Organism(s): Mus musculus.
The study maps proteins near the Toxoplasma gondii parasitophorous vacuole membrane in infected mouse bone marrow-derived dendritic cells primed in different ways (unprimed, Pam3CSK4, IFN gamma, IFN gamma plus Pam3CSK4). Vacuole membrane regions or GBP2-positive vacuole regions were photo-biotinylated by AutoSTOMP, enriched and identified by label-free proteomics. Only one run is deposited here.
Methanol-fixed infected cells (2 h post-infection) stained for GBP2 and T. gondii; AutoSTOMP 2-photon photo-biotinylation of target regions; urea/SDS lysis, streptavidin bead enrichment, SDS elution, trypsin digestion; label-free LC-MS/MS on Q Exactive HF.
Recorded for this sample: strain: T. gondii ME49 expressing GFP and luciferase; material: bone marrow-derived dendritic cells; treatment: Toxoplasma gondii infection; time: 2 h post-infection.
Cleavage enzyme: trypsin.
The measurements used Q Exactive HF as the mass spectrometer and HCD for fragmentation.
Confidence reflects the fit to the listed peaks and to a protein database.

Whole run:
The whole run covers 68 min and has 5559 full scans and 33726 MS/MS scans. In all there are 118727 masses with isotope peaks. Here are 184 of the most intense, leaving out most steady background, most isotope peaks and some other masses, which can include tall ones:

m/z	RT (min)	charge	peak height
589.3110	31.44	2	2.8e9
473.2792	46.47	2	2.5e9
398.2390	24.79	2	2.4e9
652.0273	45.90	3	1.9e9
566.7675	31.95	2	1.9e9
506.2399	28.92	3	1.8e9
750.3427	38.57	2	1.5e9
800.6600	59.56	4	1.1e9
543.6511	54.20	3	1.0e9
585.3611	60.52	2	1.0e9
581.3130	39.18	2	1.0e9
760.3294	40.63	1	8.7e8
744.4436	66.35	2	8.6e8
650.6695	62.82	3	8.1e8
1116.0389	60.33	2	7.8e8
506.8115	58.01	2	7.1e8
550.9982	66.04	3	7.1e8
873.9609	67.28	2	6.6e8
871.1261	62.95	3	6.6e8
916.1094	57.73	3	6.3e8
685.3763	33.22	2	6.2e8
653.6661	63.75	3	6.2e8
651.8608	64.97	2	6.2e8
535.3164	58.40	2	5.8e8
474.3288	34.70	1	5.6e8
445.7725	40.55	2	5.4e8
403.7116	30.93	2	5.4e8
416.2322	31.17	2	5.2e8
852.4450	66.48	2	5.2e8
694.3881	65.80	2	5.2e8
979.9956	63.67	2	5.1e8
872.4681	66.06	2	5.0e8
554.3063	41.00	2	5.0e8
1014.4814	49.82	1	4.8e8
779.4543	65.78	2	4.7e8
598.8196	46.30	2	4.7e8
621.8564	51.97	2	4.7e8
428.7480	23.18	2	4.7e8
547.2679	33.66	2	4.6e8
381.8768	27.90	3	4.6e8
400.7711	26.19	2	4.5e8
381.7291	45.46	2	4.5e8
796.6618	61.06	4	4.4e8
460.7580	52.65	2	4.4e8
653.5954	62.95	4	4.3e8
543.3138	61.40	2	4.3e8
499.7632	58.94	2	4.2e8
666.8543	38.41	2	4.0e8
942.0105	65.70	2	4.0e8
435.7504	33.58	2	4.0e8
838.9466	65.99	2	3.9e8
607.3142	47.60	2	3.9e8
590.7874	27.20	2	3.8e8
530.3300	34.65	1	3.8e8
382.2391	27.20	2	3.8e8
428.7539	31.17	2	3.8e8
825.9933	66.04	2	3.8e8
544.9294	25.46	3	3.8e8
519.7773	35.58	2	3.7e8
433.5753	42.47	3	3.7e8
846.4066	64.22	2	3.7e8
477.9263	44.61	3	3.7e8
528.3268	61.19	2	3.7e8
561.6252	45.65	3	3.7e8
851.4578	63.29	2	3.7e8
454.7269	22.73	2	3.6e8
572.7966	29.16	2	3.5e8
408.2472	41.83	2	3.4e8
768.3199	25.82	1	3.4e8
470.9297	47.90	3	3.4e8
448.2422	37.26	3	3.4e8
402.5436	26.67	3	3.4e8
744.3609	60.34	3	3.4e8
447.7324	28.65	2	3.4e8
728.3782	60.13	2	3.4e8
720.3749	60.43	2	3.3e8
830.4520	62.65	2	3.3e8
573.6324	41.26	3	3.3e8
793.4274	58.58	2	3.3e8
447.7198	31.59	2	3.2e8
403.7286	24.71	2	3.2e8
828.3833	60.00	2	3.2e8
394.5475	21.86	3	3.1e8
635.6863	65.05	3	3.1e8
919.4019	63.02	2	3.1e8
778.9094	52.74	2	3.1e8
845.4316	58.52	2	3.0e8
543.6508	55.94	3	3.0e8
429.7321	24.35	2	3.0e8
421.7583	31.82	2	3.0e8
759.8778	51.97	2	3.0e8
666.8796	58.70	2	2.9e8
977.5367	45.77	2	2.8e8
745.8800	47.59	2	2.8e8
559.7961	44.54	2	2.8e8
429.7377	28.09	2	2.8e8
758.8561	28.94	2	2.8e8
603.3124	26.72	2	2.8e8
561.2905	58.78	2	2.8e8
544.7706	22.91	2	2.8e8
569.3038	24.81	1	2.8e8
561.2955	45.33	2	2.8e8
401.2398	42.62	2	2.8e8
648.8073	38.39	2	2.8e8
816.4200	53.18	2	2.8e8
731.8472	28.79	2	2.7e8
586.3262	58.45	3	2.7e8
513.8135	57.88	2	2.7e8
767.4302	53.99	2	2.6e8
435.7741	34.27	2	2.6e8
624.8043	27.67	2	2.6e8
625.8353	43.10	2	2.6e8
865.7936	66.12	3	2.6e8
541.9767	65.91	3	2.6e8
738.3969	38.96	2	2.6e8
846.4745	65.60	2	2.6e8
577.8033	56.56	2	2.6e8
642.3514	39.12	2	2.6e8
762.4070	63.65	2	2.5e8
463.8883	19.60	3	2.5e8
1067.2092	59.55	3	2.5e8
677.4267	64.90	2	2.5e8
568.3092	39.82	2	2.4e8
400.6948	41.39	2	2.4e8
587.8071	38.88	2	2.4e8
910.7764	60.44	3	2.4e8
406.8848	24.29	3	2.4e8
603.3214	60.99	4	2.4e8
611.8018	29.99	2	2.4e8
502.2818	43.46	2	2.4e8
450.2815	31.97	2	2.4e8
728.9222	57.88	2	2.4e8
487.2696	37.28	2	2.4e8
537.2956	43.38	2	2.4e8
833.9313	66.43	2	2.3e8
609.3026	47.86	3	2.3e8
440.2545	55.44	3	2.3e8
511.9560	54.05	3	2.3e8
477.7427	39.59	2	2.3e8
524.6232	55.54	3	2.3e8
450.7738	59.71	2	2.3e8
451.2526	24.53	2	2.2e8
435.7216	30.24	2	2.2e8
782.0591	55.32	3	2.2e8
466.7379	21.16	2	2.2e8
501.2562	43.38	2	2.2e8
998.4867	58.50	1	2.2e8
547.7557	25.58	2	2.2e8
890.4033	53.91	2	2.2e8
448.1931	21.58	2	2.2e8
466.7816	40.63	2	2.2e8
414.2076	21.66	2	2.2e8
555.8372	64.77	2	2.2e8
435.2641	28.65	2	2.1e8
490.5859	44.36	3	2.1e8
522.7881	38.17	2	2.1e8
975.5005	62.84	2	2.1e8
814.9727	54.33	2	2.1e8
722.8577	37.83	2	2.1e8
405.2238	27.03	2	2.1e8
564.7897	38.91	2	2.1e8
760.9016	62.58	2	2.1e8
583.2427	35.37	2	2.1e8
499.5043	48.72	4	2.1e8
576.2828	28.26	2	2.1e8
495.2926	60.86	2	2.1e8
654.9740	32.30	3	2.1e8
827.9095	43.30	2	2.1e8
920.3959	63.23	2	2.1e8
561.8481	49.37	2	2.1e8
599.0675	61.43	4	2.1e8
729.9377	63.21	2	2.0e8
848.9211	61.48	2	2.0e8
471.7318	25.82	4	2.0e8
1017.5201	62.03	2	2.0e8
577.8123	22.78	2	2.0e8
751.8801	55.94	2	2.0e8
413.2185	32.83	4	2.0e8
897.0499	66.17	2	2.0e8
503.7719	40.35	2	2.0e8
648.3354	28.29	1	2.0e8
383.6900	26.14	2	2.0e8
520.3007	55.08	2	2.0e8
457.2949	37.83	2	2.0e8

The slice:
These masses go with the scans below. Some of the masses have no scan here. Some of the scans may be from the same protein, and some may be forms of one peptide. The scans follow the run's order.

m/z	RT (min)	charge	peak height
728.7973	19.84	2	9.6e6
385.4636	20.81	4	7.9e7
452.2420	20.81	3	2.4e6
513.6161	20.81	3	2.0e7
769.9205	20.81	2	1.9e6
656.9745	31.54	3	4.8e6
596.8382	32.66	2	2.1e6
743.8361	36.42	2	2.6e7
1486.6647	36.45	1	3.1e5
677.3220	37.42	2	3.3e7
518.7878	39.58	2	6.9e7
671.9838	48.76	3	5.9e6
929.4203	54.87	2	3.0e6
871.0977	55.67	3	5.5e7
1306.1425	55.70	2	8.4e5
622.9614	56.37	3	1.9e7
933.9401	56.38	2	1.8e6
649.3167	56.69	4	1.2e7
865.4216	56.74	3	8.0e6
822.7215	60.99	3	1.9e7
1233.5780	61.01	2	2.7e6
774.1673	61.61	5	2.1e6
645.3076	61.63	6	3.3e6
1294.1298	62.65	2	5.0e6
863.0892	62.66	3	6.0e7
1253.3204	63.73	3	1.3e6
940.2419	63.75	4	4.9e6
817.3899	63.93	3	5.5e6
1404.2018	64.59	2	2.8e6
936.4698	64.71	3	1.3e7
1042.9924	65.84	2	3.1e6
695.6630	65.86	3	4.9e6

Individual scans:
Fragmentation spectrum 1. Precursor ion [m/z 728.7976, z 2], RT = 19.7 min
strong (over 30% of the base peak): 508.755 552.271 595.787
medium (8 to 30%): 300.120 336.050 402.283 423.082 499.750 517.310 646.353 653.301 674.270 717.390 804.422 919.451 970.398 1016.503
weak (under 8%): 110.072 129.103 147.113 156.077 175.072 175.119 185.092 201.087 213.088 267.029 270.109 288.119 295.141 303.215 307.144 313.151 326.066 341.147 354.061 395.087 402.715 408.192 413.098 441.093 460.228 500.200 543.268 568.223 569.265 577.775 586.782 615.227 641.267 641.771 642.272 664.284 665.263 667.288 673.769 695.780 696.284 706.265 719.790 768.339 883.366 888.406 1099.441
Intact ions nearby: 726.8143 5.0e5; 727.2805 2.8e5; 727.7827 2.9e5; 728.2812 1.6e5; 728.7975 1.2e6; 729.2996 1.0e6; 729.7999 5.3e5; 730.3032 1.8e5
Candidate sequences:
#1 C(triox)DSSPDSAEDVRK	fairly confident
Protein: Alpha-2-HS-glycoprotein (AHSG, P12763, Bos taurus), a common contaminant
Assignments: 508.755 = y9 2+ | 552.271 = y10 2+ | 595.787 = y11 2+ | 1016.503 = y9 | 804.422 = y7 | 402.283 = y3 | 653.301 = y12 2+ | 646.353 = y5 | 717.390 = y6 | 423.082 = b4-H2O | 517.310 = y4 | 919.451 = y8 | 336.050 = b3-H2O | 499.750 = y9-H2O 2+ | 300.120 = internal-SPD | 303.215 = y2 | 213.088 = internal-PD | 354.061 = b3 | 586.782 = y11-H2O 2+ | 615.227 = internal-PDSAED | 147.113 = y1 | 441.093 = b4 | 270.109 = internal-SAE-H2O | 402.715 = y7 2+ | 413.098 = a4 | 543.268 = y10-H2O 2+ | 129.103 = y1-H2O | 326.066 = a3 | 719.790 = parent-H2O 2+ | 500.200 = internal-PDSAE | 288.119 = internal-SAE | 267.029 = b2 | 175.072 = internal-SS | 460.228 = y8 2+ | 201.087 = internal-AE | 185.092 = internal-SP

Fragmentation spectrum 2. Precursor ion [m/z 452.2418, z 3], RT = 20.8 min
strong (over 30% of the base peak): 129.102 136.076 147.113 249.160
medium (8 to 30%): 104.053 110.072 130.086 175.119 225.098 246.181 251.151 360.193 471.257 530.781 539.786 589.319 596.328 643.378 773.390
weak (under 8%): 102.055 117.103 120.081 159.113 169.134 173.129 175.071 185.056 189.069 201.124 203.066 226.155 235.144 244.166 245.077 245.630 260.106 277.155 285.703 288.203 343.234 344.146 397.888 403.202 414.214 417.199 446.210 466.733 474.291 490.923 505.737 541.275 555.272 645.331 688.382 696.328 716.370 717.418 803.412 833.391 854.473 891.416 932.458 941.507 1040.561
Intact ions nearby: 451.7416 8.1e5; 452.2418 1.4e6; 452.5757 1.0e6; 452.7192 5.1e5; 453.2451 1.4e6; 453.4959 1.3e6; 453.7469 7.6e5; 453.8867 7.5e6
Candidate sequences:
#1 YLHSHKDEVVK	confident
Protein: Ras GTPase-activating-like protein IQGAP1 (Iqgap1, Q9JKF1)
Assignments: 136.076 = imm. Y | 129.102 = y1-H2O | 249.160 = a2 | 147.113 = y1 | 110.072 = imm. H | 539.786 = y9 2+ | 130.086 = y1-NH3 | 225.098 = internal-HS | 596.328 = y10 2+ | 530.781 = y9-H2O 2+ | 246.181 = y2 | 471.257 = y8 2+ | 360.193 = y9 3+ | 589.319 = y5 | 251.151 = internal-LH | 941.507 = y8 | 854.473 = y7 | 555.272 = b9 2+ | 344.146 = internal-DEV | 717.418 = y6 | 277.155 = b2 | 414.214 = b3 | 102.055 = imm. E | 173.129 = y3 2+ | 474.291 = y4 | 245.077 = internal-DE | 505.737 = b8 2+ | 397.888 = y10 3+

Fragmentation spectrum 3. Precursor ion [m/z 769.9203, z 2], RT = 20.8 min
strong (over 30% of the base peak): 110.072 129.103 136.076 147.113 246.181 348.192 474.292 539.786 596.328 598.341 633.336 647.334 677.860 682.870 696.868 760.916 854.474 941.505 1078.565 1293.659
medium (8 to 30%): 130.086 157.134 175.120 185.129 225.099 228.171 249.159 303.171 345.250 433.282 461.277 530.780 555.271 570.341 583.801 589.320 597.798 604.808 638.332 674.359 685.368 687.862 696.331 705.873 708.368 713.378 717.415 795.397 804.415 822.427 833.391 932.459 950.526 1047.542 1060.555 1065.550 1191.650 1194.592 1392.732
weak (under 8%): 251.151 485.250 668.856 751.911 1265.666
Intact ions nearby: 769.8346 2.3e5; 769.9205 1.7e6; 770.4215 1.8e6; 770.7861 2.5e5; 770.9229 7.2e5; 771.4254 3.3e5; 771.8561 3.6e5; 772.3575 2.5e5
Relative to scan 2, the neutral mass is about 184.12 Da heavier. The two peak together, so the shorter may have broken off the longer in the ion source. Shared peaks include that scan's y2, y4, y5, y6, y7, y8, y9 2+ and y10 2+. Shifted by that mass, divided by the ion's charge: scan 2's b2 to 461.277 (b4 here), b3 to 598.341 (b5 here), b8 2+ to 597.798 (b10 2+ here), b9 2+ to 647.334 (b11 2+ here).
Candidate sequences:
#1 LAYLHSHKDEVVK	confident
Protein: Ras GTPase-activating-like protein IQGAP1 (Iqgap1, Q9JKF1)
Assignments: 348.192 = b3 | 941.505 = y8 | 647.334 = b11 2+ | 1078.565 = y9 | 136.076 = imm. Y | 246.181 = y2 | 696.868 = b12 2+ | 147.113 = y1 | 129.103 = y1-H2O | 677.860 = y11 2+ | 539.786 = y9 2+ | 760.916 = parent-H2O 2+ | 110.072 = imm. H | 854.474 = y7 | 474.292 = y4 | 1293.659 = b11 | 598.341 = b5 | 596.328 = y10 2+ | 570.341 = a5 | 185.129 = b2 | 130.086 = y1-NH3 | 597.798 = b10 2+ | 589.320 = y5 | 345.250 = y3 | 685.368 = b6 | 1194.592 = b10 | 1392.732 = b12 | 1065.550 = b9 | 717.415 = y6 | 713.378 = y12 2+ | 433.282 = a4 | 157.134 = a2 | 1191.650 = y10 | 530.780 = y9-H2O 2+ | 461.277 = b4 | 950.526 = b8 | 822.427 = b7 | 228.171 = y2-H2O | 1047.542 = b9-H2O | 1060.555 = y9-H2O | 225.099 = internal-HS | 804.415 = b7-H2O | 638.332 = b11-H2O 2+ | 687.862 = b12-H2O 2+ | 251.151 = internal-LH | 1265.666 = a11 | 485.250 = internal-AYLH | 668.856 = y11-H2O 2+

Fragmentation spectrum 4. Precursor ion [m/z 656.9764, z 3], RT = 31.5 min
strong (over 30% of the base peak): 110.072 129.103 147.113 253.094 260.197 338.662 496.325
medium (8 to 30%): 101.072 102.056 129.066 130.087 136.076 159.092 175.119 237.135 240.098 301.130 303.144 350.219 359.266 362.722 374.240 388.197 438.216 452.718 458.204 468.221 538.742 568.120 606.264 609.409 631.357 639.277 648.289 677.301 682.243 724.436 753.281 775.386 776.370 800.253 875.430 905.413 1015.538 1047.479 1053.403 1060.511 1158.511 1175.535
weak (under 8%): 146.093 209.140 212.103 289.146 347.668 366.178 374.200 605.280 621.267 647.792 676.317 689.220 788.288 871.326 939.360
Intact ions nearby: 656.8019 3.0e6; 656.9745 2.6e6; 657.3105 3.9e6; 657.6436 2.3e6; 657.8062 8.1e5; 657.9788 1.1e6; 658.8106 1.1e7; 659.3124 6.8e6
Candidate sequences:
#1 QQTQHAVEGDC(triox)DIHVLK	fairly confident
Protein: Alpha-2-HS-glycoprotein (AHSG, P12763, Bos taurus), a common contaminant
Assignments: 110.072 = imm. H | 496.325 = y4 | 147.113 = y1 | 129.103 = y1-H2O | 260.197 = y2 | 338.662 = b6-H2O 2+ | 303.144 = b5-H2O 2+ | 776.370 = b7-NH3 | 677.301 = b6-NH3 | 130.087 = y1-NH3 | 359.266 = y3 | 240.098 = b2-NH3 | 609.409 = y5 | 875.430 = y7 | 606.264 = b5-NH3 | 237.135 = internal-HV | 452.718 = b8-H2O 2+ | 362.722 = y6 2+ | 388.197 = b7-H2O 2+ | 1047.479 = y9 | 101.072 = a1 | 438.216 = y7 2+ | 905.413 = b8-NH3 | 775.386 = b7-H2O | 724.436 = y6 | 538.742 = b10-H2O 2+ | 1158.511 = y10-H2O | 350.219 = internal-IHV | 468.221 = b4-H2O | 102.056 = imm. E | 605.280 = b5-H2O | 676.317 = b6-H2O | 366.178 = internal-DIH | 347.668 = b6 2+ | 209.140 = internal-HV-CO

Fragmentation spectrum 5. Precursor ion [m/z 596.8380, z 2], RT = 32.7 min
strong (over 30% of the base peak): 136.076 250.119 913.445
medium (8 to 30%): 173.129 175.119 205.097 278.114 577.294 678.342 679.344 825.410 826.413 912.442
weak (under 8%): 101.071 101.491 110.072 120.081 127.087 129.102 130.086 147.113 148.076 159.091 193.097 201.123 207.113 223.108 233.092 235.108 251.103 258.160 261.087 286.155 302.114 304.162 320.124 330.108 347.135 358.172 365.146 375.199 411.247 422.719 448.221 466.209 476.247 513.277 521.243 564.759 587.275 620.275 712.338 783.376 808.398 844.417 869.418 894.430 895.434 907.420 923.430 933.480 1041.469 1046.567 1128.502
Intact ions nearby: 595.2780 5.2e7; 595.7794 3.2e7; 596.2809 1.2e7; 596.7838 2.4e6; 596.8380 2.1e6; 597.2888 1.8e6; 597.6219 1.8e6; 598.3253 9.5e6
Candidate sequences: not identified

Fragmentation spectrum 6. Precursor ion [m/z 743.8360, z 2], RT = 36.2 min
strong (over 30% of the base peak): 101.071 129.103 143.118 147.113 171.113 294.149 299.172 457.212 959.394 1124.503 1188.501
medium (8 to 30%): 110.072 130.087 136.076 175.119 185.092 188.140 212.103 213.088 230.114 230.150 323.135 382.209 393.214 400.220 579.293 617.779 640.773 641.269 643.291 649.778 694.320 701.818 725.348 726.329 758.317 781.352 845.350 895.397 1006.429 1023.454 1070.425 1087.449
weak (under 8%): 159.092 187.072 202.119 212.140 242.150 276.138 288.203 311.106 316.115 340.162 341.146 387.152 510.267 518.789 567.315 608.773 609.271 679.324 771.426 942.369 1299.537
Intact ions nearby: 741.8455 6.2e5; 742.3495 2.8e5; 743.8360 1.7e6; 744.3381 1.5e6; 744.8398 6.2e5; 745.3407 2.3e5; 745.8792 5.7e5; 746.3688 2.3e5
Candidate sequences:
#1 GLQTQNSDWYM(ox)K	confident
Protein: Ras GTPase-activating-like protein IQGAP1 (Iqgap1, Q9JKF1)
Assignments: 101.071 = imm. Q | 143.118 = a2 | 171.113 = b2 | 294.149 = y2 | 1188.501 = y9 | 959.394 = y7 | 457.212 = y3 | 1124.503 = y9-CH4SO | 147.113 = y1 | 299.172 = b3 | 129.103 = y1-H2O | 643.291 = y4 | 895.397 = y7-CH4SO | 845.350 = y6 | 649.778 = y10-H2O 2+ | 230.114 = internal-QT | 212.103 = internal-QT-H2O | 579.293 = y4-CH4SO | 130.087 = y1-NH3 | 1070.425 = y8-NH3 | 400.220 = b4 | 136.076 = imm. Y | 393.214 = y3-CH4SO | 781.352 = y6-CH4SO | 1087.449 = y8 | 382.209 = b4-H2O | 694.320 = y5-CH4SO | 758.317 = y5 | 230.150 = y2-CH4SO | 1023.454 = y8-CH4SO | 942.369 = y7-NH3 | 202.119 = internal-QT-CO | 159.092 = imm. W | 276.138 = y2-H2O | 510.267 = b5-H2O | 311.106 = internal-YM(ox) | 242.150 = internal-LQ | 1299.537 = y10-NH3

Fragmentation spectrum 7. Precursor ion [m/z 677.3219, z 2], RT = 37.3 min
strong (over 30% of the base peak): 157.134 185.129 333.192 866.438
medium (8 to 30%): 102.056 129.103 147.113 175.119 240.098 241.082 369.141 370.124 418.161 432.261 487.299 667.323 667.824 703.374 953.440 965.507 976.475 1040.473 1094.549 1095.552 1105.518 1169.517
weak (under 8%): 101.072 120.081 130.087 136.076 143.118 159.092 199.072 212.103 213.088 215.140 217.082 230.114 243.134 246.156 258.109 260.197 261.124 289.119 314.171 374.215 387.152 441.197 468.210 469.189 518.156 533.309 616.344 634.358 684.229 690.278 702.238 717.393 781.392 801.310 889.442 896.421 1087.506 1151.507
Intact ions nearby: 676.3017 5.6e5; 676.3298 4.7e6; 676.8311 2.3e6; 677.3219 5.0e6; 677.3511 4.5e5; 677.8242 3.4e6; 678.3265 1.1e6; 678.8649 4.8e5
Candidate sequences:
#1 ALESGDM(ox)TTVWK	confident
Protein: Ras GTPase-activating-like protein IQGAP1 (Iqgap1, Q9JKF1)
Assignments: 157.134 = a2 | 185.129 = b2 | 333.192 = y2 | 1040.473 = y9 | 147.113 = y1 | 1169.517 = y10 | 976.475 = y9-CH4SO | 953.440 = y8 | 102.056 = imm. E | 1105.518 = y10-CH4SO | 432.261 = y3 | 129.103 = y1-H2O | 616.344 = y5-H2O | 130.087 = y1-NH3 | 634.358 = y5 | 889.442 = y8-CH4SO | 533.309 = y4 | 314.171 = b3 | 243.134 = internal-LE | 781.392 = y6 | 1151.507 = y10-H2O | 199.072 = internal-ES-H2O | 217.082 = internal-ES | 215.140 = internal-LE-CO | 896.421 = y7 | 159.092 = imm. W | 717.393 = y6-CH4SO

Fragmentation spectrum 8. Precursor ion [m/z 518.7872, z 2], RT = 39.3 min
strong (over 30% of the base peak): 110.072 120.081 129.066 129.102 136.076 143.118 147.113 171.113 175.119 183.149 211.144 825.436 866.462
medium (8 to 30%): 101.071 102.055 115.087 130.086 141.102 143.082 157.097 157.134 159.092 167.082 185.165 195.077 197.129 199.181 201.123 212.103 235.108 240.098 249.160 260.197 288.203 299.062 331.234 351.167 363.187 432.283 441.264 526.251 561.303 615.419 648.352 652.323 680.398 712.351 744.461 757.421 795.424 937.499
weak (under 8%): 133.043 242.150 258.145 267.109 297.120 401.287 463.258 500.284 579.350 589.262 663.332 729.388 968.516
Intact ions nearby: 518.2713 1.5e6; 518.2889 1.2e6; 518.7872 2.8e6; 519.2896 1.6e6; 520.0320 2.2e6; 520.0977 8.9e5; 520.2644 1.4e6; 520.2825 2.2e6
Candidate sequences:
#1 VAADTFTALK	confident
Protein: Ras GTPase-activating-like protein IQGAP1 (Iqgap1, Q9JKF1)
Assignments: 143.118 = a2 | 171.113 = b2 | 129.102 = y1-H2O | 866.462 = y8 | 120.081 = imm. F | 147.113 = y1 | 937.499 = y9 | 795.424 = y7 | 680.398 = y6 | 130.086 = y1-NH3 | 432.283 = y4 | 331.234 = y3 | 260.197 = y2 | 242.150 = b3 | 579.350 = y5

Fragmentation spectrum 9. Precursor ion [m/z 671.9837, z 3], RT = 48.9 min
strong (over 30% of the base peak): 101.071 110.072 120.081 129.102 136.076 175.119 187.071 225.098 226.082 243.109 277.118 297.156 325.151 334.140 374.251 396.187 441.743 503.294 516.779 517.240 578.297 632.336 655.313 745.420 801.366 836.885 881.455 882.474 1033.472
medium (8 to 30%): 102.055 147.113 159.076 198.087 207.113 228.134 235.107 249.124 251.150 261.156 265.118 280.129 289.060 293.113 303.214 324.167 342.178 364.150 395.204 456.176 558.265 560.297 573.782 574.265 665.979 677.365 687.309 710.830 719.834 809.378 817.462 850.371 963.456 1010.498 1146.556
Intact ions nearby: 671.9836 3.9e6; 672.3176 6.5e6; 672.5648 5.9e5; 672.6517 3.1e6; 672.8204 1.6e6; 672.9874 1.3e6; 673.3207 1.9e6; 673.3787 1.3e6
Candidate sequences:
#1 QNVAYEYLC(triox)HLEEAKR	fairly confident
Protein: Ras GTPase-activating-like protein IQGAP1 (Iqgap1, Q9JKF1)
Assignments: 632.336 = y5 | 503.294 = y4 | 325.151 = b3-NH3 | 175.119 = y1 | 745.420 = y6 | 441.743 = y7 2+ | 374.251 = y3 | 136.076 = imm. Y | 882.474 = y7 | 655.313 = y10 2+ | 517.240 = y8 2+ | 801.366 = y12 2+ | 1033.472 = y8 | 243.109 = b2 | 225.098 = b2-H2O | 110.072 = imm. H | 396.187 = b4-NH3 | 836.885 = y13 2+ | 101.071 = a1 | 226.082 = b2-NH3 | 293.113 = internal-YE | 303.214 = y2 | 710.830 = y11-H2O 2+ | 687.309 = b6-H2O | 665.979 = parent-H2O 3+ | 324.167 = b3-H2O | 395.204 = b4-H2O | 573.782 = y9 2+ | 719.834 = y11 2+ | 342.178 = b3 | 456.176 = internal-YEY | 850.371 = b7-H2O | 558.265 = b5-H2O | 289.060 = internal-C(triox)H | 102.055 = imm. E | 207.113 = internal-AY-CO | 364.150 = internal-AYE | 235.107 = internal-AY | 265.118 = internal-YE-CO | 963.456 = b8-H2O | 1146.556 = y9 | 251.150 = internal-HL

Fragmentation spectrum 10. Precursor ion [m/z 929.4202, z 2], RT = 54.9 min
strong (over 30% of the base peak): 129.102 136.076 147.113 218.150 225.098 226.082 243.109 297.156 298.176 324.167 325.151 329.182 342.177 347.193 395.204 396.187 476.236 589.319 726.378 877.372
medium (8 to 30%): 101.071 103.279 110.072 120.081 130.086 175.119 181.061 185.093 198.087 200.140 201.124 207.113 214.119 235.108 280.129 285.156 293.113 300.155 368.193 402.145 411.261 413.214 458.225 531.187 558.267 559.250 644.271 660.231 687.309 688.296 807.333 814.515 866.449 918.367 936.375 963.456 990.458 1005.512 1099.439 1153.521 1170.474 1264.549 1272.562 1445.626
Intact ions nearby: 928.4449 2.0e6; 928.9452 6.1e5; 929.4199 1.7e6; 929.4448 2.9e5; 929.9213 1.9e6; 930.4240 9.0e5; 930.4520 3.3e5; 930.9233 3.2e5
Against scan 9, the neutral mass is about 156.10 Da lighter. Recurring here: scan 9's b2 and b3. Moved by the same mass: that scan's y2 to 147.113 (y1 here), y3 to 218.150 (y2 here), y4 to 347.193 (y3 here), y5 to 476.236 (y4 here), y6 to 589.319 (y5 here).
Candidate sequences:
#1 QNVAYEYLC(triox)HLEEAK	fairly confident
Protein: Ras GTPase-activating-like protein IQGAP1 (Iqgap1, Q9JKF1)
Assignments: 589.319 = y5 | 218.150 = y2 | 325.151 = b3-NH3 | 243.109 = b2 | 476.236 = y4 | 396.187 = b4-NH3 | 347.193 = y3 | 726.378 = y6 | 329.182 = y3-H2O | 342.177 = b3 | 147.113 = y1 | 129.102 = y1-H2O | 324.167 = b3-H2O | 225.098 = b2-H2O | 877.372 = y7 | 395.204 = b4-H2O | 136.076 = imm. Y | 226.082 = b2-NH3 | 130.086 = y1-NH3 | 413.214 = b4 | 101.071 = a1 | 1153.521 = y9 | 559.250 = b5-NH3 | 458.225 = y4-H2O | 293.113 = internal-YE | 110.072 = imm. H | 687.309 = b6-H2O | 558.267 = b5-H2O | 688.296 = b6-NH3 | 531.187 = internal-C(triox)HLE | 200.140 = y2-H2O | 1445.626 = y11 | 990.458 = y8 | 214.119 = internal-NV | 235.108 = internal-AY | 285.156 = internal-NVA | 1264.549 = y10-H2O | 963.456 = b8-H2O | 207.113 = internal-AY-CO | 402.145 = internal-LC(triox)H | 201.124 = y2-NH3

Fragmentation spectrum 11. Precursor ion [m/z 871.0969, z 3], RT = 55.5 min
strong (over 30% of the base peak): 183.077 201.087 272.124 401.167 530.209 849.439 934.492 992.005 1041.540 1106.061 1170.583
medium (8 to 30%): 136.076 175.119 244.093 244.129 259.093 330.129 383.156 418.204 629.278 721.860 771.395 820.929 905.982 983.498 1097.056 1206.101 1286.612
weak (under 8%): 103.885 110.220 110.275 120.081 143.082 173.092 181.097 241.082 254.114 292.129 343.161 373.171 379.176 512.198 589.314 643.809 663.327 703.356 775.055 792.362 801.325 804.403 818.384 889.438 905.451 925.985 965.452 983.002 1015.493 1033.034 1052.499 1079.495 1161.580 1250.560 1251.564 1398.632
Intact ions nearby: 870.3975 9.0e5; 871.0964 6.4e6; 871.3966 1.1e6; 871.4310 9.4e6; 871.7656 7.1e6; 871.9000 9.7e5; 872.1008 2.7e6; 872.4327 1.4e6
Candidate sequences:
#1 (ac)-SAAEEVDGLGVVRPHYGSVLDNER	confident
Protein: Ras GTPase-activating-like protein IQGAP1 (Iqgap1, Q9JKF1)
Assignments: 992.005 = y18 2+ | 934.492 = y17 2+ | 272.124 = b3 | 849.439 = y15 2+ | 201.087 = b2 | 401.167 = b4 | 1041.540 = y19 2+ | 1106.061 = y20 2+ | 183.077 = b2-H2O | 530.209 = b5 | 1170.583 = y21 2+ | 418.204 = y3 | 259.093 = internal-EE | 771.395 = y13 2+ | 244.129 = a3 | 175.119 = y1 | 721.860 = y12 2+ | 330.129 = internal-AEE | 244.093 = internal-NE | 629.278 = b6 | 905.982 = y16 2+ | 820.929 = y14 2+ | 1206.101 = y22 2+ | 136.076 = imm. Y | 1097.056 = y20-H2O 2+ | 1286.612 = y11 | 383.156 = b4-H2O | 1161.580 = y21-H2O 2+ | 889.438 = y8 | 1052.499 = y9 | 343.161 = internal-LDN | 801.325 = b8 | 512.198 = b5-H2O | 143.082 = internal-AA | 925.985 = y17-NH3 2+ | 983.002 = y18-H2O 2+ | 1033.034 = y19-NH3 2+ | 254.114 = b3-H2O | 643.809 = y11 2+ | 804.403 = y22 3+ | 173.092 = a2 | 703.356 = b14-NH3 2+ | 373.171 = a4 | 241.082 = internal-EE-H2O

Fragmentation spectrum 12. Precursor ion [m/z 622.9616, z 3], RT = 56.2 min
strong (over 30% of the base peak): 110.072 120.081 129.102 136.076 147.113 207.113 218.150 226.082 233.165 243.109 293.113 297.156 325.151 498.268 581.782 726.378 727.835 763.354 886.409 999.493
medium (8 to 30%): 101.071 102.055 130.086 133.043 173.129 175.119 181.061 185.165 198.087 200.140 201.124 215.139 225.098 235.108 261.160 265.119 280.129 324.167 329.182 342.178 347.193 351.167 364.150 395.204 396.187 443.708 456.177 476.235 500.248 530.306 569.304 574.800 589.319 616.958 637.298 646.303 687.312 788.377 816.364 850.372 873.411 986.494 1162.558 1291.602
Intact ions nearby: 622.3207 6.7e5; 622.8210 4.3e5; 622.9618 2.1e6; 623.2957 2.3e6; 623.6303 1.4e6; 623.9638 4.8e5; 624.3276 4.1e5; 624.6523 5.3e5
Against scan 10, this peptide measures about 9.04 Da heavier. Shared peaks include scan 10's b2, b3, y1, y2, y3, y4, y5 and y6. Moved by the same mass: scan 10's y7 to 886.409, y8 to 999.493, y9 to 1162.558.
Candidate sequences:
#1 QNVAYEYLC(cam)HLEEAK	confident
Protein: Ras GTPase-activating-like protein IQGAP1 (Iqgap1, Q9JKF1)
Assignments: 136.076 = imm. Y | 325.151 = b3-NH3 | 218.150 = y2 | 886.409 = y7 | 129.102 = y1-H2O | 147.113 = y1 | 726.378 = y6 | 293.113 = internal-YE | 727.835 = y11 2+ | 226.082 = b2-NH3 | 110.072 = imm. H | 207.113 = internal-AY-CO | 999.493 = y8 | 243.109 = b2 | 581.782 = y9 2+ | 763.354 = y12 2+ | 616.958 = parent-H2O 3+ | 130.086 = y1-NH3 | 265.119 = internal-YE-CO | 687.312 = b6-H2O | 225.098 = b2-H2O | 589.319 = y5 | 235.108 = internal-AY | 1162.558 = y9 | 396.187 = b4-NH3 | 101.071 = a1 | 201.124 = y2-NH3 | 646.303 = y10 2+ | 637.298 = y10-H2O 2+ | 133.043 = imm. C(cam) | 850.372 = b7-H2O | 476.235 = y4 | 364.150 = internal-AYE | 816.364 = b13-H2O 2+ | 443.708 = y7 2+ | 102.055 = imm. E | 456.177 = internal-YEY | 1291.602 = y10 | 347.193 = y3 | 395.204 = b4-H2O | 500.248 = y8 2+ | 324.167 = b3-H2O | 200.140 = y2-H2O | 329.182 = y3-H2O | 342.178 = b3

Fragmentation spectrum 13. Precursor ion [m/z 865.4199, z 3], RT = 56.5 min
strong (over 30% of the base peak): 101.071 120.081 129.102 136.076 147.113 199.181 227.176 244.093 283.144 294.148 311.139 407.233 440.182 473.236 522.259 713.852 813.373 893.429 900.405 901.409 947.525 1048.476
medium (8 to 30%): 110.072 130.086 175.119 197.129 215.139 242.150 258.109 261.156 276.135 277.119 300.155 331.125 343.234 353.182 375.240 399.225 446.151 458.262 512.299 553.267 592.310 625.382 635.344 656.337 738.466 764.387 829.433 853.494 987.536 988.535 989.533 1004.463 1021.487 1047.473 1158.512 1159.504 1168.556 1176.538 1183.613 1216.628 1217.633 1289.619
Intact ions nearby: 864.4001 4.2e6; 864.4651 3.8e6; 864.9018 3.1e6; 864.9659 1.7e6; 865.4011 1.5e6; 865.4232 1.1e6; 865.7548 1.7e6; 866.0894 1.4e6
Candidate sequences:
#1 KFVHLLDQSDQDFQEELDLM(ox)K	confident
Protein: Ras GTPase-activating-like protein IQGAP1 (Iqgap1, Q9JKF1)
Assignments: 120.081 = imm. F | 129.102 = y1-H2O | 147.113 = y1 | 522.259 = y4 | 893.429 = y7 | 294.148 = y2 | 101.071 = imm. Q | 407.233 = y3 | 713.852 = b12 2+ | 625.382 = b5 | 764.387 = y6 | 277.119 = y2-NH3 | 512.299 = b4 | 738.466 = b6 | 635.344 = y5 | 853.494 = b7 | 130.086 = y1-NH3 | 592.310 = b10 2+ | 110.072 = imm. H | 829.433 = y7-CH4SO | 1021.487 = y8 | 375.240 = b3 | 1004.463 = y8-NH3 | 331.125 = internal-DQS | 446.151 = internal-DQSD | 1183.613 = b10 | 1168.556 = y9 | 458.262 = y4-CH4SO | 656.337 = b11 2+ | 343.234 = y3-CH4SO
Likely also present: YFEIQFSPGGEPDGGK/2 at m/z 864.40, with 261.156 = y3 | 311.139 = b2 | 440.182 = b3 | 473.236 = y5 | 553.267 = b4 | 813.373 = y9 | 900.405 = y10 | 1047.473 = y11

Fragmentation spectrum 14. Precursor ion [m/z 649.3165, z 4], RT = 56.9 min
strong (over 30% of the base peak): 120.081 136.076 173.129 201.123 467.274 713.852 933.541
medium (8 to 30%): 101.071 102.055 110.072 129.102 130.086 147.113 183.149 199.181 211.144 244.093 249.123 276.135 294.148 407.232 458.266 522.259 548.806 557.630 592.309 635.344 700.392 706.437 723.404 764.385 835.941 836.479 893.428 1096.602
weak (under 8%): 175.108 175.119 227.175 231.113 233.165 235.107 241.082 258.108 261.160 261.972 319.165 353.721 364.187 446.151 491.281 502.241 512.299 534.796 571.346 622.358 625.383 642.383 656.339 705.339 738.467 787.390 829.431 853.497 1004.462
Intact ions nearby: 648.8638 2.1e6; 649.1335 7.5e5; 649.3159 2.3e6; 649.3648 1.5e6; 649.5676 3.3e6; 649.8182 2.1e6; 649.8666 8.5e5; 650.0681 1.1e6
The same neutral mass as scan 13, at another charge and at about the same time. Recurring here: scan 13's b12 2+, y1, y2, y3, y4, y5, y6 and y7.
Candidate sequences:
#1 KFVHLLDQSDQDFQEELDLM(ox)K	confident
Protein: Ras GTPase-activating-like protein IQGAP1 (Iqgap1, Q9JKF1)
Assignments: 120.081 = imm. F | 713.852 = b12 2+ | 129.102 = y1-H2O | 101.071 = imm. Q | 893.428 = y7 | 592.309 = b10 2+ | 147.113 = y1 | 102.055 = imm. E | 522.259 = y4 | 635.344 = y5 | 130.086 = y1-NH3 | 294.148 = y2 | 764.385 = y6 | 407.232 = y3 | 110.072 = imm. H | 700.392 = y6-CH4SO | 512.299 = b4 | 705.339 = b12-NH3 2+ | 829.431 = y7-CH4SO | 738.467 = b6 | 625.383 = b5 | 656.339 = b11 2+ | 1004.462 = y8-NH3 | 491.281 = b8 2+ | 571.346 = y5-CH4SO | 446.151 = internal-DQSD | 534.796 = b9 2+ | 853.497 = b7 | 502.241 = y8-H2O 2+ | 787.390 = b13 2+
Likely also present: SLYPLTFTQVK/2 at m/z 648.86, with 201.123 = b2 | 364.187 = b3 | 622.358 = y5 | 723.404 = y6 | 933.541 = y8 | 1096.602 = y9

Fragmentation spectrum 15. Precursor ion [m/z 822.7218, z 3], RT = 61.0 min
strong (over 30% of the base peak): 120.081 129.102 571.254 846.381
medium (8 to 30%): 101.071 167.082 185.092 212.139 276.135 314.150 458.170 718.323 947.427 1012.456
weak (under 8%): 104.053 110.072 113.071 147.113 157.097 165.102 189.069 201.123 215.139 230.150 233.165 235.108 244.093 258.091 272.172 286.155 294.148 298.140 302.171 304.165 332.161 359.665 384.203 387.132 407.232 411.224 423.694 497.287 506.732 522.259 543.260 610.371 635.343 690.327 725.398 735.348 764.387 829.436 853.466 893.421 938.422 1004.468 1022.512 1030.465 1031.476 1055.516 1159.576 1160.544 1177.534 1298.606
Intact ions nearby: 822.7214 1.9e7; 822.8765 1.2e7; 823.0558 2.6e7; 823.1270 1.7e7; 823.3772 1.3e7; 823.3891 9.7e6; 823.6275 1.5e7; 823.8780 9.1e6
Compared with scan 14, the neutral mass is about 128.09 Da lighter. The peaks in common include scan 14's y1, y2, y3, y4, y5, y6 and y7. Shifted by that mass: scan 14's b4 to 384.203 (b3 here), b5 to 497.287 (b4 here), b6 to 610.371 (b5 here), b7 to 725.398 (b6 here).
Candidate sequences:
#1 FVHLLDQSDQDFQEELDLM(ox)K	confident
Protein: Ras GTPase-activating-like protein IQGAP1 (Iqgap1, Q9JKF1)
Assignments: 120.081 = imm. F | 129.102 = y1-H2O | 101.071 = imm. Q | 1004.468 = y8-NH3 | 893.421 = y7 | 384.203 = b3 | 522.259 = y4 | 230.150 = y2-CH4SO | 294.148 = y2 | 497.287 = b4 | 110.072 = imm. H | 610.371 = b5 | 407.232 = y3 | 725.398 = b6 | 764.387 = y6 | 1030.465 = b17 2+ | 104.053 = imm. M | 1055.516 = b9 | 635.343 = y5 | 147.113 = y1 | 1298.606 = b11

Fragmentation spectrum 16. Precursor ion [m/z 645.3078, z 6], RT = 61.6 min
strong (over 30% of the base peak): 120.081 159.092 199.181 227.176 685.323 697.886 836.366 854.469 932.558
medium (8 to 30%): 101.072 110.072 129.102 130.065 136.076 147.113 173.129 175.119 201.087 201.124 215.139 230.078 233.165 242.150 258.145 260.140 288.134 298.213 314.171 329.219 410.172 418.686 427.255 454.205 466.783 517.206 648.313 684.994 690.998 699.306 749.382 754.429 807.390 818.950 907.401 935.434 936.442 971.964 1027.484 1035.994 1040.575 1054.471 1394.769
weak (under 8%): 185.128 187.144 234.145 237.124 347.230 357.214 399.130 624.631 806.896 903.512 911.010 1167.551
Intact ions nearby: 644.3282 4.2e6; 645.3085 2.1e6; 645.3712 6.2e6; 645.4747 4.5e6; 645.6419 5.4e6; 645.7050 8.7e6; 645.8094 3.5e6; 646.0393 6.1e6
Candidate sequences:
#1 AQAHAENNAFITWNDIQAC(cam)VDHVNLVVHEEHER	fairly confident
Protein: Ras GTPase-activating-like protein IQGAP1 (Iqgap1, Q9JKF1)
Assignments: 120.081 = imm. F | 836.366 = b8 | 159.092 = imm. W | 418.686 = b8 2+ | 907.401 = b9 | 936.442 = y15 2+ | 648.313 = y16 3+ | 971.964 = y16 2+ | 1054.471 = b10 | 935.434 = y7 | 110.072 = imm. H | 454.205 = b9 2+ | 699.306 = y5 | 175.119 = y1 | 1027.484 = y17-NH3 2+ | 690.998 = y17 3+ | 101.072 = imm. Q | 517.206 = internal-TWND | 1035.994 = y17 2+ | 749.382 = y12 2+ | 410.172 = b8-NH3 2+ | 624.631 = y15 3+ | 1167.551 = b11 | 806.896 = y13 2+
Likely also present: LLAELPASVHALTGVDLSK/3 at m/z 645.37, with 147.113 = y1 | 227.176 = b2 | 234.145 = y2 | 298.213 = b3 | 347.230 = y3 | 427.255 = b4 | 903.512 = y9 | 1040.575 = y10 | 1394.769 = y14

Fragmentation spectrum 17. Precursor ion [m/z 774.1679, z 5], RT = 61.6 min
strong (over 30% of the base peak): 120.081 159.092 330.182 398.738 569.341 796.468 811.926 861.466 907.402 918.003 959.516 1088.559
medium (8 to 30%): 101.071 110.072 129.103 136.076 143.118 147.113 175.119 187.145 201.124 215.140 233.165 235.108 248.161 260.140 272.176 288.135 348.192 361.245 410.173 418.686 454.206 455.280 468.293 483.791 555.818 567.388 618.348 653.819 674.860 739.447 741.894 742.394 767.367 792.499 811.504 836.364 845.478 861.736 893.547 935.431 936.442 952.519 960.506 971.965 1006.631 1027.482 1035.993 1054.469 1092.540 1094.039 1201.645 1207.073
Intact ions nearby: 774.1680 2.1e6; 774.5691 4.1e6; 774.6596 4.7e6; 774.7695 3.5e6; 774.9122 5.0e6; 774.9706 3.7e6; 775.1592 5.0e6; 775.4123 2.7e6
Same neutral mass as scan 16, in a different charge state and at about the same time. Shared peaks include that scan's b9, b9 2+, b10, y1, y7, y15 2+, y16 2+ and y17 2+.
Candidate sequences:
#1 AQAHAENNAFITWNDIQAC(cam)VDHVNLVVHEEHER	fairly confident
Protein: Ras GTPase-activating-like protein IQGAP1 (Iqgap1, Q9JKF1)
Assignments: 120.081 = imm. F | 907.402 = b9 | 159.092 = imm. W | 418.686 = b8 2+ | 971.965 = y16 2+ | 836.364 = b8 | 454.206 = b9 2+ | 936.442 = y15 2+ | 1035.993 = y17 2+ | 1054.469 = b10 | 1027.482 = y17-NH3 2+ | 1207.073 = y20 2+ | 175.119 = y1 | 1092.540 = y18 2+ | 935.431 = y7 | 101.071 = imm. Q | 110.072 = imm. H | 410.173 = b8-NH3 2+

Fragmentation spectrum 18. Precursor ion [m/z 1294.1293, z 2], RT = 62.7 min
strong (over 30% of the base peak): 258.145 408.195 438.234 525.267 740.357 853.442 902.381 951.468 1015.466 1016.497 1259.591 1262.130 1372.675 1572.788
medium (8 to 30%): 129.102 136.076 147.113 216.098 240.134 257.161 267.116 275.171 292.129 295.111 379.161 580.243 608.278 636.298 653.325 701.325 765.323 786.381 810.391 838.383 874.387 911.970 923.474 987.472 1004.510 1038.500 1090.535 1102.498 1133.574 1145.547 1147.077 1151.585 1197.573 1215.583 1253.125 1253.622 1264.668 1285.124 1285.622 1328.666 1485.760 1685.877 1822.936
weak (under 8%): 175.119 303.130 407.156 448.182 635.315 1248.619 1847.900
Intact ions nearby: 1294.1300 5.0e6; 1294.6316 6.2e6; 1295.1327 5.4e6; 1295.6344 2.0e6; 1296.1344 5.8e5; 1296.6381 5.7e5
Candidate sequences:
#1 M(ox)FLGDNAHLSIINEYLSQSYQK	confident
Protein: Ras GTPase-activating-like protein IQGAP1 (Iqgap1, Q9JKF1)
Assignments: 1262.130 = parent-CH4SO 2+ | 740.357 = y6 | 525.267 = y4 | 1572.788 = y13 | 438.234 = y3 | 1259.591 = y10 | 902.381 = b8 | 1015.466 = b9 | 1016.497 = y8 | 853.442 = y7 | 408.195 = b3 | 1372.675 = y11 | 258.145 = y2-NH3 | 951.468 = b9-CH4SO | 275.171 = y2 | 1285.622 = parent-NH3 2+ | 295.111 = b2 | 653.325 = y5 | 838.383 = b8-CH4SO | 1685.877 = y14 | 257.161 = y2-H2O | 267.116 = a2 | 765.323 = b7 | 1328.666 = b12 | 1822.936 = y15 | 1102.498 = b10 | 1215.583 = b11 | 1145.547 = y9 | 874.387 = a8 | 1147.077 = y20 2+ | 1285.124 = parent-H2O 2+ | 987.472 = a9 | 1004.510 = y17 2+ | 1090.535 = y19 2+ | 701.325 = b7-CH4SO | 1038.500 = b10-CH4SO | 292.129 = internal-YQ | 136.076 = imm. Y | 1485.760 = y12 | 1264.668 = b12-CH4SO | 1197.573 = b11-H2O | 580.243 = b5 | 1151.585 = b11-CH4SO | 636.298 = y5-NH3 | 129.102 = y1-H2O | 786.381 = b14 2+ | 216.098 = internal-SQ | 379.161 = internal-QSY | 911.970 = y15 2+ | 147.113 = y1 | 407.156 = internal-NEY | 635.315 = y5-H2O | 1847.900 = b16 | 303.130 = internal-SQS

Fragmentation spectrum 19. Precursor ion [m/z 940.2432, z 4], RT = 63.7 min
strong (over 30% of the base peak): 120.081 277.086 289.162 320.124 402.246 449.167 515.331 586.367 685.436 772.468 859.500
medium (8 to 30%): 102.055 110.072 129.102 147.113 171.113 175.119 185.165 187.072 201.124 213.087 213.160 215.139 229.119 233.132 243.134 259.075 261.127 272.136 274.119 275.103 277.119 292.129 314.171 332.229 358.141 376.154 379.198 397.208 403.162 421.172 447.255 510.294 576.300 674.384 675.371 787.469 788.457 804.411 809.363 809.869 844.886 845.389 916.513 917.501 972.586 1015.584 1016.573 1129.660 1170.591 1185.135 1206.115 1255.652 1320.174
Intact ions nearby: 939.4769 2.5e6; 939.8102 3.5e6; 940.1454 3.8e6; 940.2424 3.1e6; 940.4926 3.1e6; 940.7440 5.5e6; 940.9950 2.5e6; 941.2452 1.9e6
Candidate sequences:
#1 ELATLQQQSPEHSLTHPELTVAVEM(ox)LSSVALINR	fairly confident
Protein: Ras GTPase-activating-like protein IQGAP1 (Iqgap1, Q9JKF1)
Assignments: 586.367 = y5 | 859.500 = y8 | 772.468 = y7 | 515.331 = y4 | 402.246 = y3 | 289.162 = y2 | 277.086 = internal-EM(ox) | 685.436 = y6 | 215.139 = a2 | 1206.115 = b22 2+ | 175.119 = y1 | 102.055 = a1 | 972.586 = y9 | 376.154 = internal-VEM(ox) | 259.075 = internal-EM(ox)-H2O | 243.134 = b2 | 229.119 = internal-VE | 233.132 = internal-M(ox)L-CO | 397.208 = b4-H2O | 1255.652 = b23 2+ | 261.127 = internal-M(ox)L | 1320.174 = b24 2+ | 201.124 = internal-SL | 1170.591 = b21 2+ | 272.136 = y2-NH3 | 171.113 = internal-VA | 314.171 = b3 | 358.141 = internal-VEM(ox)-H2O | 510.294 = b5-H2O | 804.411 = b22 3+ | 110.072 = imm. H

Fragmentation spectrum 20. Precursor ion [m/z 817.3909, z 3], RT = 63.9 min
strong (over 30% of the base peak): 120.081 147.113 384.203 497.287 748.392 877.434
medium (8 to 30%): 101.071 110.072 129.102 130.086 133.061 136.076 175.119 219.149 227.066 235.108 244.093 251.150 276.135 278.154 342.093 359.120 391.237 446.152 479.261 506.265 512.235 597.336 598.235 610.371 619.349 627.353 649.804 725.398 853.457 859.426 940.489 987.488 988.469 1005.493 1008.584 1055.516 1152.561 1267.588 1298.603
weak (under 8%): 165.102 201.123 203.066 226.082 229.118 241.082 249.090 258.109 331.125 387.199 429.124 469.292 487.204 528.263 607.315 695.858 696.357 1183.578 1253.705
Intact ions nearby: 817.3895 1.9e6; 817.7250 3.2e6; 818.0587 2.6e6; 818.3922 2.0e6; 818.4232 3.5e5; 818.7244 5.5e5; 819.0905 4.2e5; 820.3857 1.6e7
Relative to scan 15, the neutral mass is about 15.99 Da lighter. The peaks in common include that scan's b3, b4, b5, b6, b9, b11 and y1. Shifted by that mass: that scan's y2 to 278.154, y3 to 391.237, y4 to 506.265, y5 to 619.349, y6 to 748.392.
Candidate sequences:
#1 FVHLLDQSDQDFQEELDLMK	confident
Protein: Ras GTPase-activating-like protein IQGAP1 (Iqgap1, Q9JKF1)
Assignments: 120.081 = imm. F | 877.434 = y7 | 384.203 = b3 | 147.113 = y1 | 497.287 = b4 | 748.392 = y6 | 506.265 = y4 | 988.469 = y8-NH3 | 244.093 = internal-DQ | 101.071 = imm. Q | 610.371 = b5 | 1005.493 = y8 | 725.398 = b6 | 278.154 = y2 | 619.349 = y5 | 853.457 = b7 | 129.102 = y1-H2O | 391.237 = y3 | 1055.516 = b9 | 1152.561 = y9 | 1298.603 = b11 | 110.072 = imm. H | 130.086 = y1-NH3 | 1267.588 = y10 | 219.149 = a2 | 940.489 = b8 | 276.135 = internal-FQ | 859.426 = y7-H2O | 446.152 = internal-DQSD | 251.150 = internal-HL | 359.120 = internal-DQD | 479.261 = internal-HLLD | 987.488 = y8-H2O | 649.804 = b11 2+ | 203.066 = internal-SD | 528.263 = b9 2+ | 331.125 = internal-DQS | 258.109 = internal-QE | 469.292 = a4 | 229.118 = internal-LD | 487.204 = internal-EELD | 1183.578 = b10 | 201.123 = internal-LD-CO

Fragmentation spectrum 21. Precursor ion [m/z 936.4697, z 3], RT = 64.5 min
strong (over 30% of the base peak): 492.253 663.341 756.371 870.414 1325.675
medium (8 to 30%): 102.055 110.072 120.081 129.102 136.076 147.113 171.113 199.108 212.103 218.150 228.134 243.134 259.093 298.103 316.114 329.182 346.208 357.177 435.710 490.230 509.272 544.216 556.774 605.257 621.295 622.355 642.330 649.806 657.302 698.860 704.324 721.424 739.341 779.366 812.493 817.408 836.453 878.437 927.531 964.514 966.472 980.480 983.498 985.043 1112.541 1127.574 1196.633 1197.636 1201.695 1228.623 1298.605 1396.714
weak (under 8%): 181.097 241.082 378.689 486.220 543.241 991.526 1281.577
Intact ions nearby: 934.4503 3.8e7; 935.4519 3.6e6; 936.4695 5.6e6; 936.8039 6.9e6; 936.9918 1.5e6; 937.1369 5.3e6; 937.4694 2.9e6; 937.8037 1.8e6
Candidate sequences:
#1 NPNAM(ox)LVNLEEGLAPTYQDVLYQAK	fairly confident
#2 PNNAM(ox)LVNLEEGLAPTYQDVLYQAK	doubtful
Protein: Ras GTPase-activating-like protein IQGAP1 (Iqgap1, Q9JKF1)
Assignments, assuming the first: 1325.675 = y11 | 663.341 = y11 2+ | 756.371 = b7 | 870.414 = b8 | 983.498 = b9 | 509.272 = y4 | 1298.605 = b12 | 622.355 = y5 | 316.114 = internal-EEG | 605.257 = internal-PTYQD | 657.302 = b6 | 836.453 = y7 | 1127.574 = y9 | 102.055 = imm. E | 721.424 = y6 | 171.113 = internal-GL | 1396.714 = y12 | 218.150 = y2 | 964.514 = y8 | 199.108 = internal-PT | 698.860 = y12 2+ | 490.230 = internal-PTYQ | 243.134 = internal-LE | 136.076 = imm. Y | 346.208 = y3 | 1112.541 = b10 | 147.113 = y1 | 129.102 = y1-H2O | 259.093 = internal-EE | 704.324 = internal-PTYQDV | 1228.623 = y10 | 642.330 = internal-PNAM(ox)LV | 357.177 = internal-NLE | 966.472 = b9-NH3 | 228.134 = internal-NL | 544.216 = b5 | 298.103 = internal-EEG-H2O | 212.103 = b2 | 329.182 = y3-NH3 | 739.341 = b7-NH3 | 241.082 = internal-EE-H2O | 486.220 = internal-NLEE | 1281.577 = b12-NH3 | 181.097 = internal-PT-H2O

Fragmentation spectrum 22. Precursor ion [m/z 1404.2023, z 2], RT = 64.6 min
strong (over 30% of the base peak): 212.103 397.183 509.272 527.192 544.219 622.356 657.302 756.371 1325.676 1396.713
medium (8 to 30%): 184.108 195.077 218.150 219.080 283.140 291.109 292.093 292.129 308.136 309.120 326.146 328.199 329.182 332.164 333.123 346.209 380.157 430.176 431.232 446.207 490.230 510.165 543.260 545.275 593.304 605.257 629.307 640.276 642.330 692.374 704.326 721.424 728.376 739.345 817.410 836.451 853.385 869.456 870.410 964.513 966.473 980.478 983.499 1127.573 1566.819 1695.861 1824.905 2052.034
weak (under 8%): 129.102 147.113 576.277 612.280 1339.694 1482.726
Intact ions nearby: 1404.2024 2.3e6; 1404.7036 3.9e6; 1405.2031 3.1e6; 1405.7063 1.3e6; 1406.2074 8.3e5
Same neutral mass as scan 21, at another charge and at about the same time. Shared peaks include scan 21's y4, y5, y6, y7, y8, y9, y11 and y12.
Candidate sequences:
#1 NPNAM(ox)LVNLEEGLAPTYQDVLYQAK	confident
Protein: Ras GTPase-activating-like protein IQGAP1 (Iqgap1, Q9JKF1)
Assignments: 1325.676 = y11 | 756.371 = b7 | 509.272 = y4 | 622.356 = y5 | 657.302 = b6 | 1396.713 = y12 | 212.103 = b2 | 544.219 = b5 | 397.183 = b4 | 527.192 = b5-NH3 | 346.209 = y3 | 430.176 = internal-PNAM(ox) | 642.330 = internal-PNAM(ox)LV | 640.276 = b6-NH3 | 721.424 = y6 | 739.345 = b7-NH3 | 543.260 = internal-PNAM(ox)L | 605.257 = internal-PTYQD | 380.157 = b4-NH3 | 836.451 = y7 | 1566.819 = y14 | 692.374 = b7-CH4SO | 218.150 = y2 | 329.182 = y3-NH3 | 983.499 = b9 | 629.307 = a6 | 328.199 = y3-H2O | 326.146 = b3 | 333.123 = internal-NAM(ox) | 309.120 = b3-NH3 | 283.140 = internal-PNA | 704.326 = internal-PTYQDV | 1824.905 = y16 | 870.410 = b8 | 964.513 = y8 | 966.473 = b9-NH3 | 308.136 = b3-H2O | 728.376 = a7 | 1695.861 = y15 | 446.207 = internal-NAM(ox)L | 490.230 = internal-PTYQ | 332.164 = internal-AM(ox)L | 2052.034 = y18 | 1127.573 = y9 | 593.304 = b6-CH4SO | 195.077 = b2-NH3 | 219.080 = internal-AM(ox) | 292.129 = internal-YQ | 184.108 = a2 | 853.385 = b8-NH3 | 431.232 = internal-AM(ox)LV | 1482.726 = b14 | 147.113 = y1 | 129.102 = y1-H2O

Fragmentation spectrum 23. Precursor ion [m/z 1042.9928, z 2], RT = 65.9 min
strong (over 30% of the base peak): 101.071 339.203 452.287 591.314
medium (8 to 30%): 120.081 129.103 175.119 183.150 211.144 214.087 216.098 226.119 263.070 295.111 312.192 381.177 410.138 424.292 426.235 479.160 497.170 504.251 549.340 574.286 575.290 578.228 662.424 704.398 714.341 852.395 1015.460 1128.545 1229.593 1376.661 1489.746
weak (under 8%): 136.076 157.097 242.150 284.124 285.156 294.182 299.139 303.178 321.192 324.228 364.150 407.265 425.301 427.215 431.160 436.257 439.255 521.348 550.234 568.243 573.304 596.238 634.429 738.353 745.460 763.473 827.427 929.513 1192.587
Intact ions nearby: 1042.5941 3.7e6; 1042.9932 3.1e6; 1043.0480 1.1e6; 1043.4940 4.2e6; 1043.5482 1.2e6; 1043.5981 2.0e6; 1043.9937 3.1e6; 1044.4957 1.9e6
Candidate sequences:
#1 FM(ox)DSVIFTLYNYASNQR	confident
Protein: Ras GTPase-activating-like protein IQGAP1 (Iqgap1, Q9JKF1)
Assignments: 101.071 = imm. Q | 410.138 = b3 | 1376.661 = y11 | 295.111 = b2 | 120.081 = imm. F | 175.119 = y1 | 1015.460 = y8 | 1229.593 = y10 | 479.160 = b4-H2O | 575.290 = y5 | 504.251 = y4 | 1489.746 = y12 | 497.170 = b4 | 852.395 = y7 | 578.228 = b5-H2O | 1128.545 = y9 | 596.238 = b5 | 568.243 = a5 | 738.353 = y6 | 136.076 = imm. Y | 303.178 = y2

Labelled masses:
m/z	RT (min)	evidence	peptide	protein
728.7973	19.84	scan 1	C(triox)DSSPDSAEDVRK	AHSG of Bos taurus, a contaminant
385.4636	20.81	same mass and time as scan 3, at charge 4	LAYLHSHKDEVVK	Iqgap1
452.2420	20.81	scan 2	YLHSHKDEVVK	Iqgap1
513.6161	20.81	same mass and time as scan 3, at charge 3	LAYLHSHKDEVVK	Iqgap1
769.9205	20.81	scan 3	LAYLHSHKDEVVK	Iqgap1
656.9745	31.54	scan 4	QQTQHAVEGDC(triox)DIHVLK	AHSG of Bos taurus, a contaminant
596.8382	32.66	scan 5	not assigned	-
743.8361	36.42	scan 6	GLQTQNSDWYM(ox)K	Iqgap1
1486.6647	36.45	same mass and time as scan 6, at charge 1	GLQTQNSDWYM(ox)K	Iqgap1
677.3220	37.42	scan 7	ALESGDM(ox)TTVWK	Iqgap1
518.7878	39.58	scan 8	VAADTFTALK	Iqgap1
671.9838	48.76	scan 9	QNVAYEYLC(triox)HLEEAKR	Iqgap1
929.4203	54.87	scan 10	QNVAYEYLC(triox)HLEEAK	Iqgap1
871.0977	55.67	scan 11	(ac)-SAAEEVDGLGVVRPHYGSVLDNER	Iqgap1
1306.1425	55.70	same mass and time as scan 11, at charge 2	(ac)-SAAEEVDGLGVVRPHYGSVLDNER	Iqgap1
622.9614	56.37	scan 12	QNVAYEYLC(cam)HLEEAK	Iqgap1
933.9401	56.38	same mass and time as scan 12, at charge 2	QNVAYEYLC(cam)HLEEAK	Iqgap1
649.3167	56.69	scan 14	KFVHLLDQSDQDFQEELDLM(ox)K	Iqgap1
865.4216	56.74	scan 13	KFVHLLDQSDQDFQEELDLM(ox)K	Iqgap1
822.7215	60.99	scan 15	FVHLLDQSDQDFQEELDLM(ox)K	Iqgap1
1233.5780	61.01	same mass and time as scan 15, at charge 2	FVHLLDQSDQDFQEELDLM(ox)K	Iqgap1
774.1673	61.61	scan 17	AQAHAENNAFITWNDIQAC(cam)VDHVNLVVHEEHER	Iqgap1
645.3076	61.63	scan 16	AQAHAENNAFITWNDIQAC(cam)VDHVNLVVHEEHER	Iqgap1
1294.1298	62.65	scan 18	M(ox)FLGDNAHLSIINEYLSQSYQK	Iqgap1
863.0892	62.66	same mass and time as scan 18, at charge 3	M(ox)FLGDNAHLSIINEYLSQSYQK	Iqgap1
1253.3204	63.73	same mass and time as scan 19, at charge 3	ELATLQQQSPEHSLTHPELTVAVEM(ox)LSSVALINR	Iqgap1
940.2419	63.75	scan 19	ELATLQQQSPEHSLTHPELTVAVEM(ox)LSSVALINR	Iqgap1
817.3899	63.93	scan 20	FVHLLDQSDQDFQEELDLMK	Iqgap1
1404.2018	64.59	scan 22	NPNAM(ox)LVNLEEGLAPTYQDVLYQAK	Iqgap1
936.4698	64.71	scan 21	NPNAM(ox)LVNLEEGLAPTYQDVLYQAK	Iqgap1
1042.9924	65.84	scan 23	FM(ox)DSVIFTLYNYASNQR	Iqgap1
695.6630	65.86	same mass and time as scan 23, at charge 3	FM(ox)DSVIFTLYNYASNQR	Iqgap1

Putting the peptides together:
- Scans 1 and 4: 2 peptides of Alpha-2-HS-glycoprotein (AHSG, P12763, Bos taurus), a common contaminant. These scans cover residues 104-120 and 132-144 of its 359 residues.
- Scans 2, 3, 6, 7, 8, 9, 10, 11, 12, 13, 14, 15, 16, 17, 18, 19, 20, 21, 22 and 23: 15 peptides of Ras GTPase-activating-like protein IQGAP1 (Iqgap1, Q9JKF1). These scans cover residues 2-25, 37-52, 232-266, 337-348, 432-477, 506-538, 799-811, 871-891, 1001-1017 and 1240-1261 of its 1657 residues.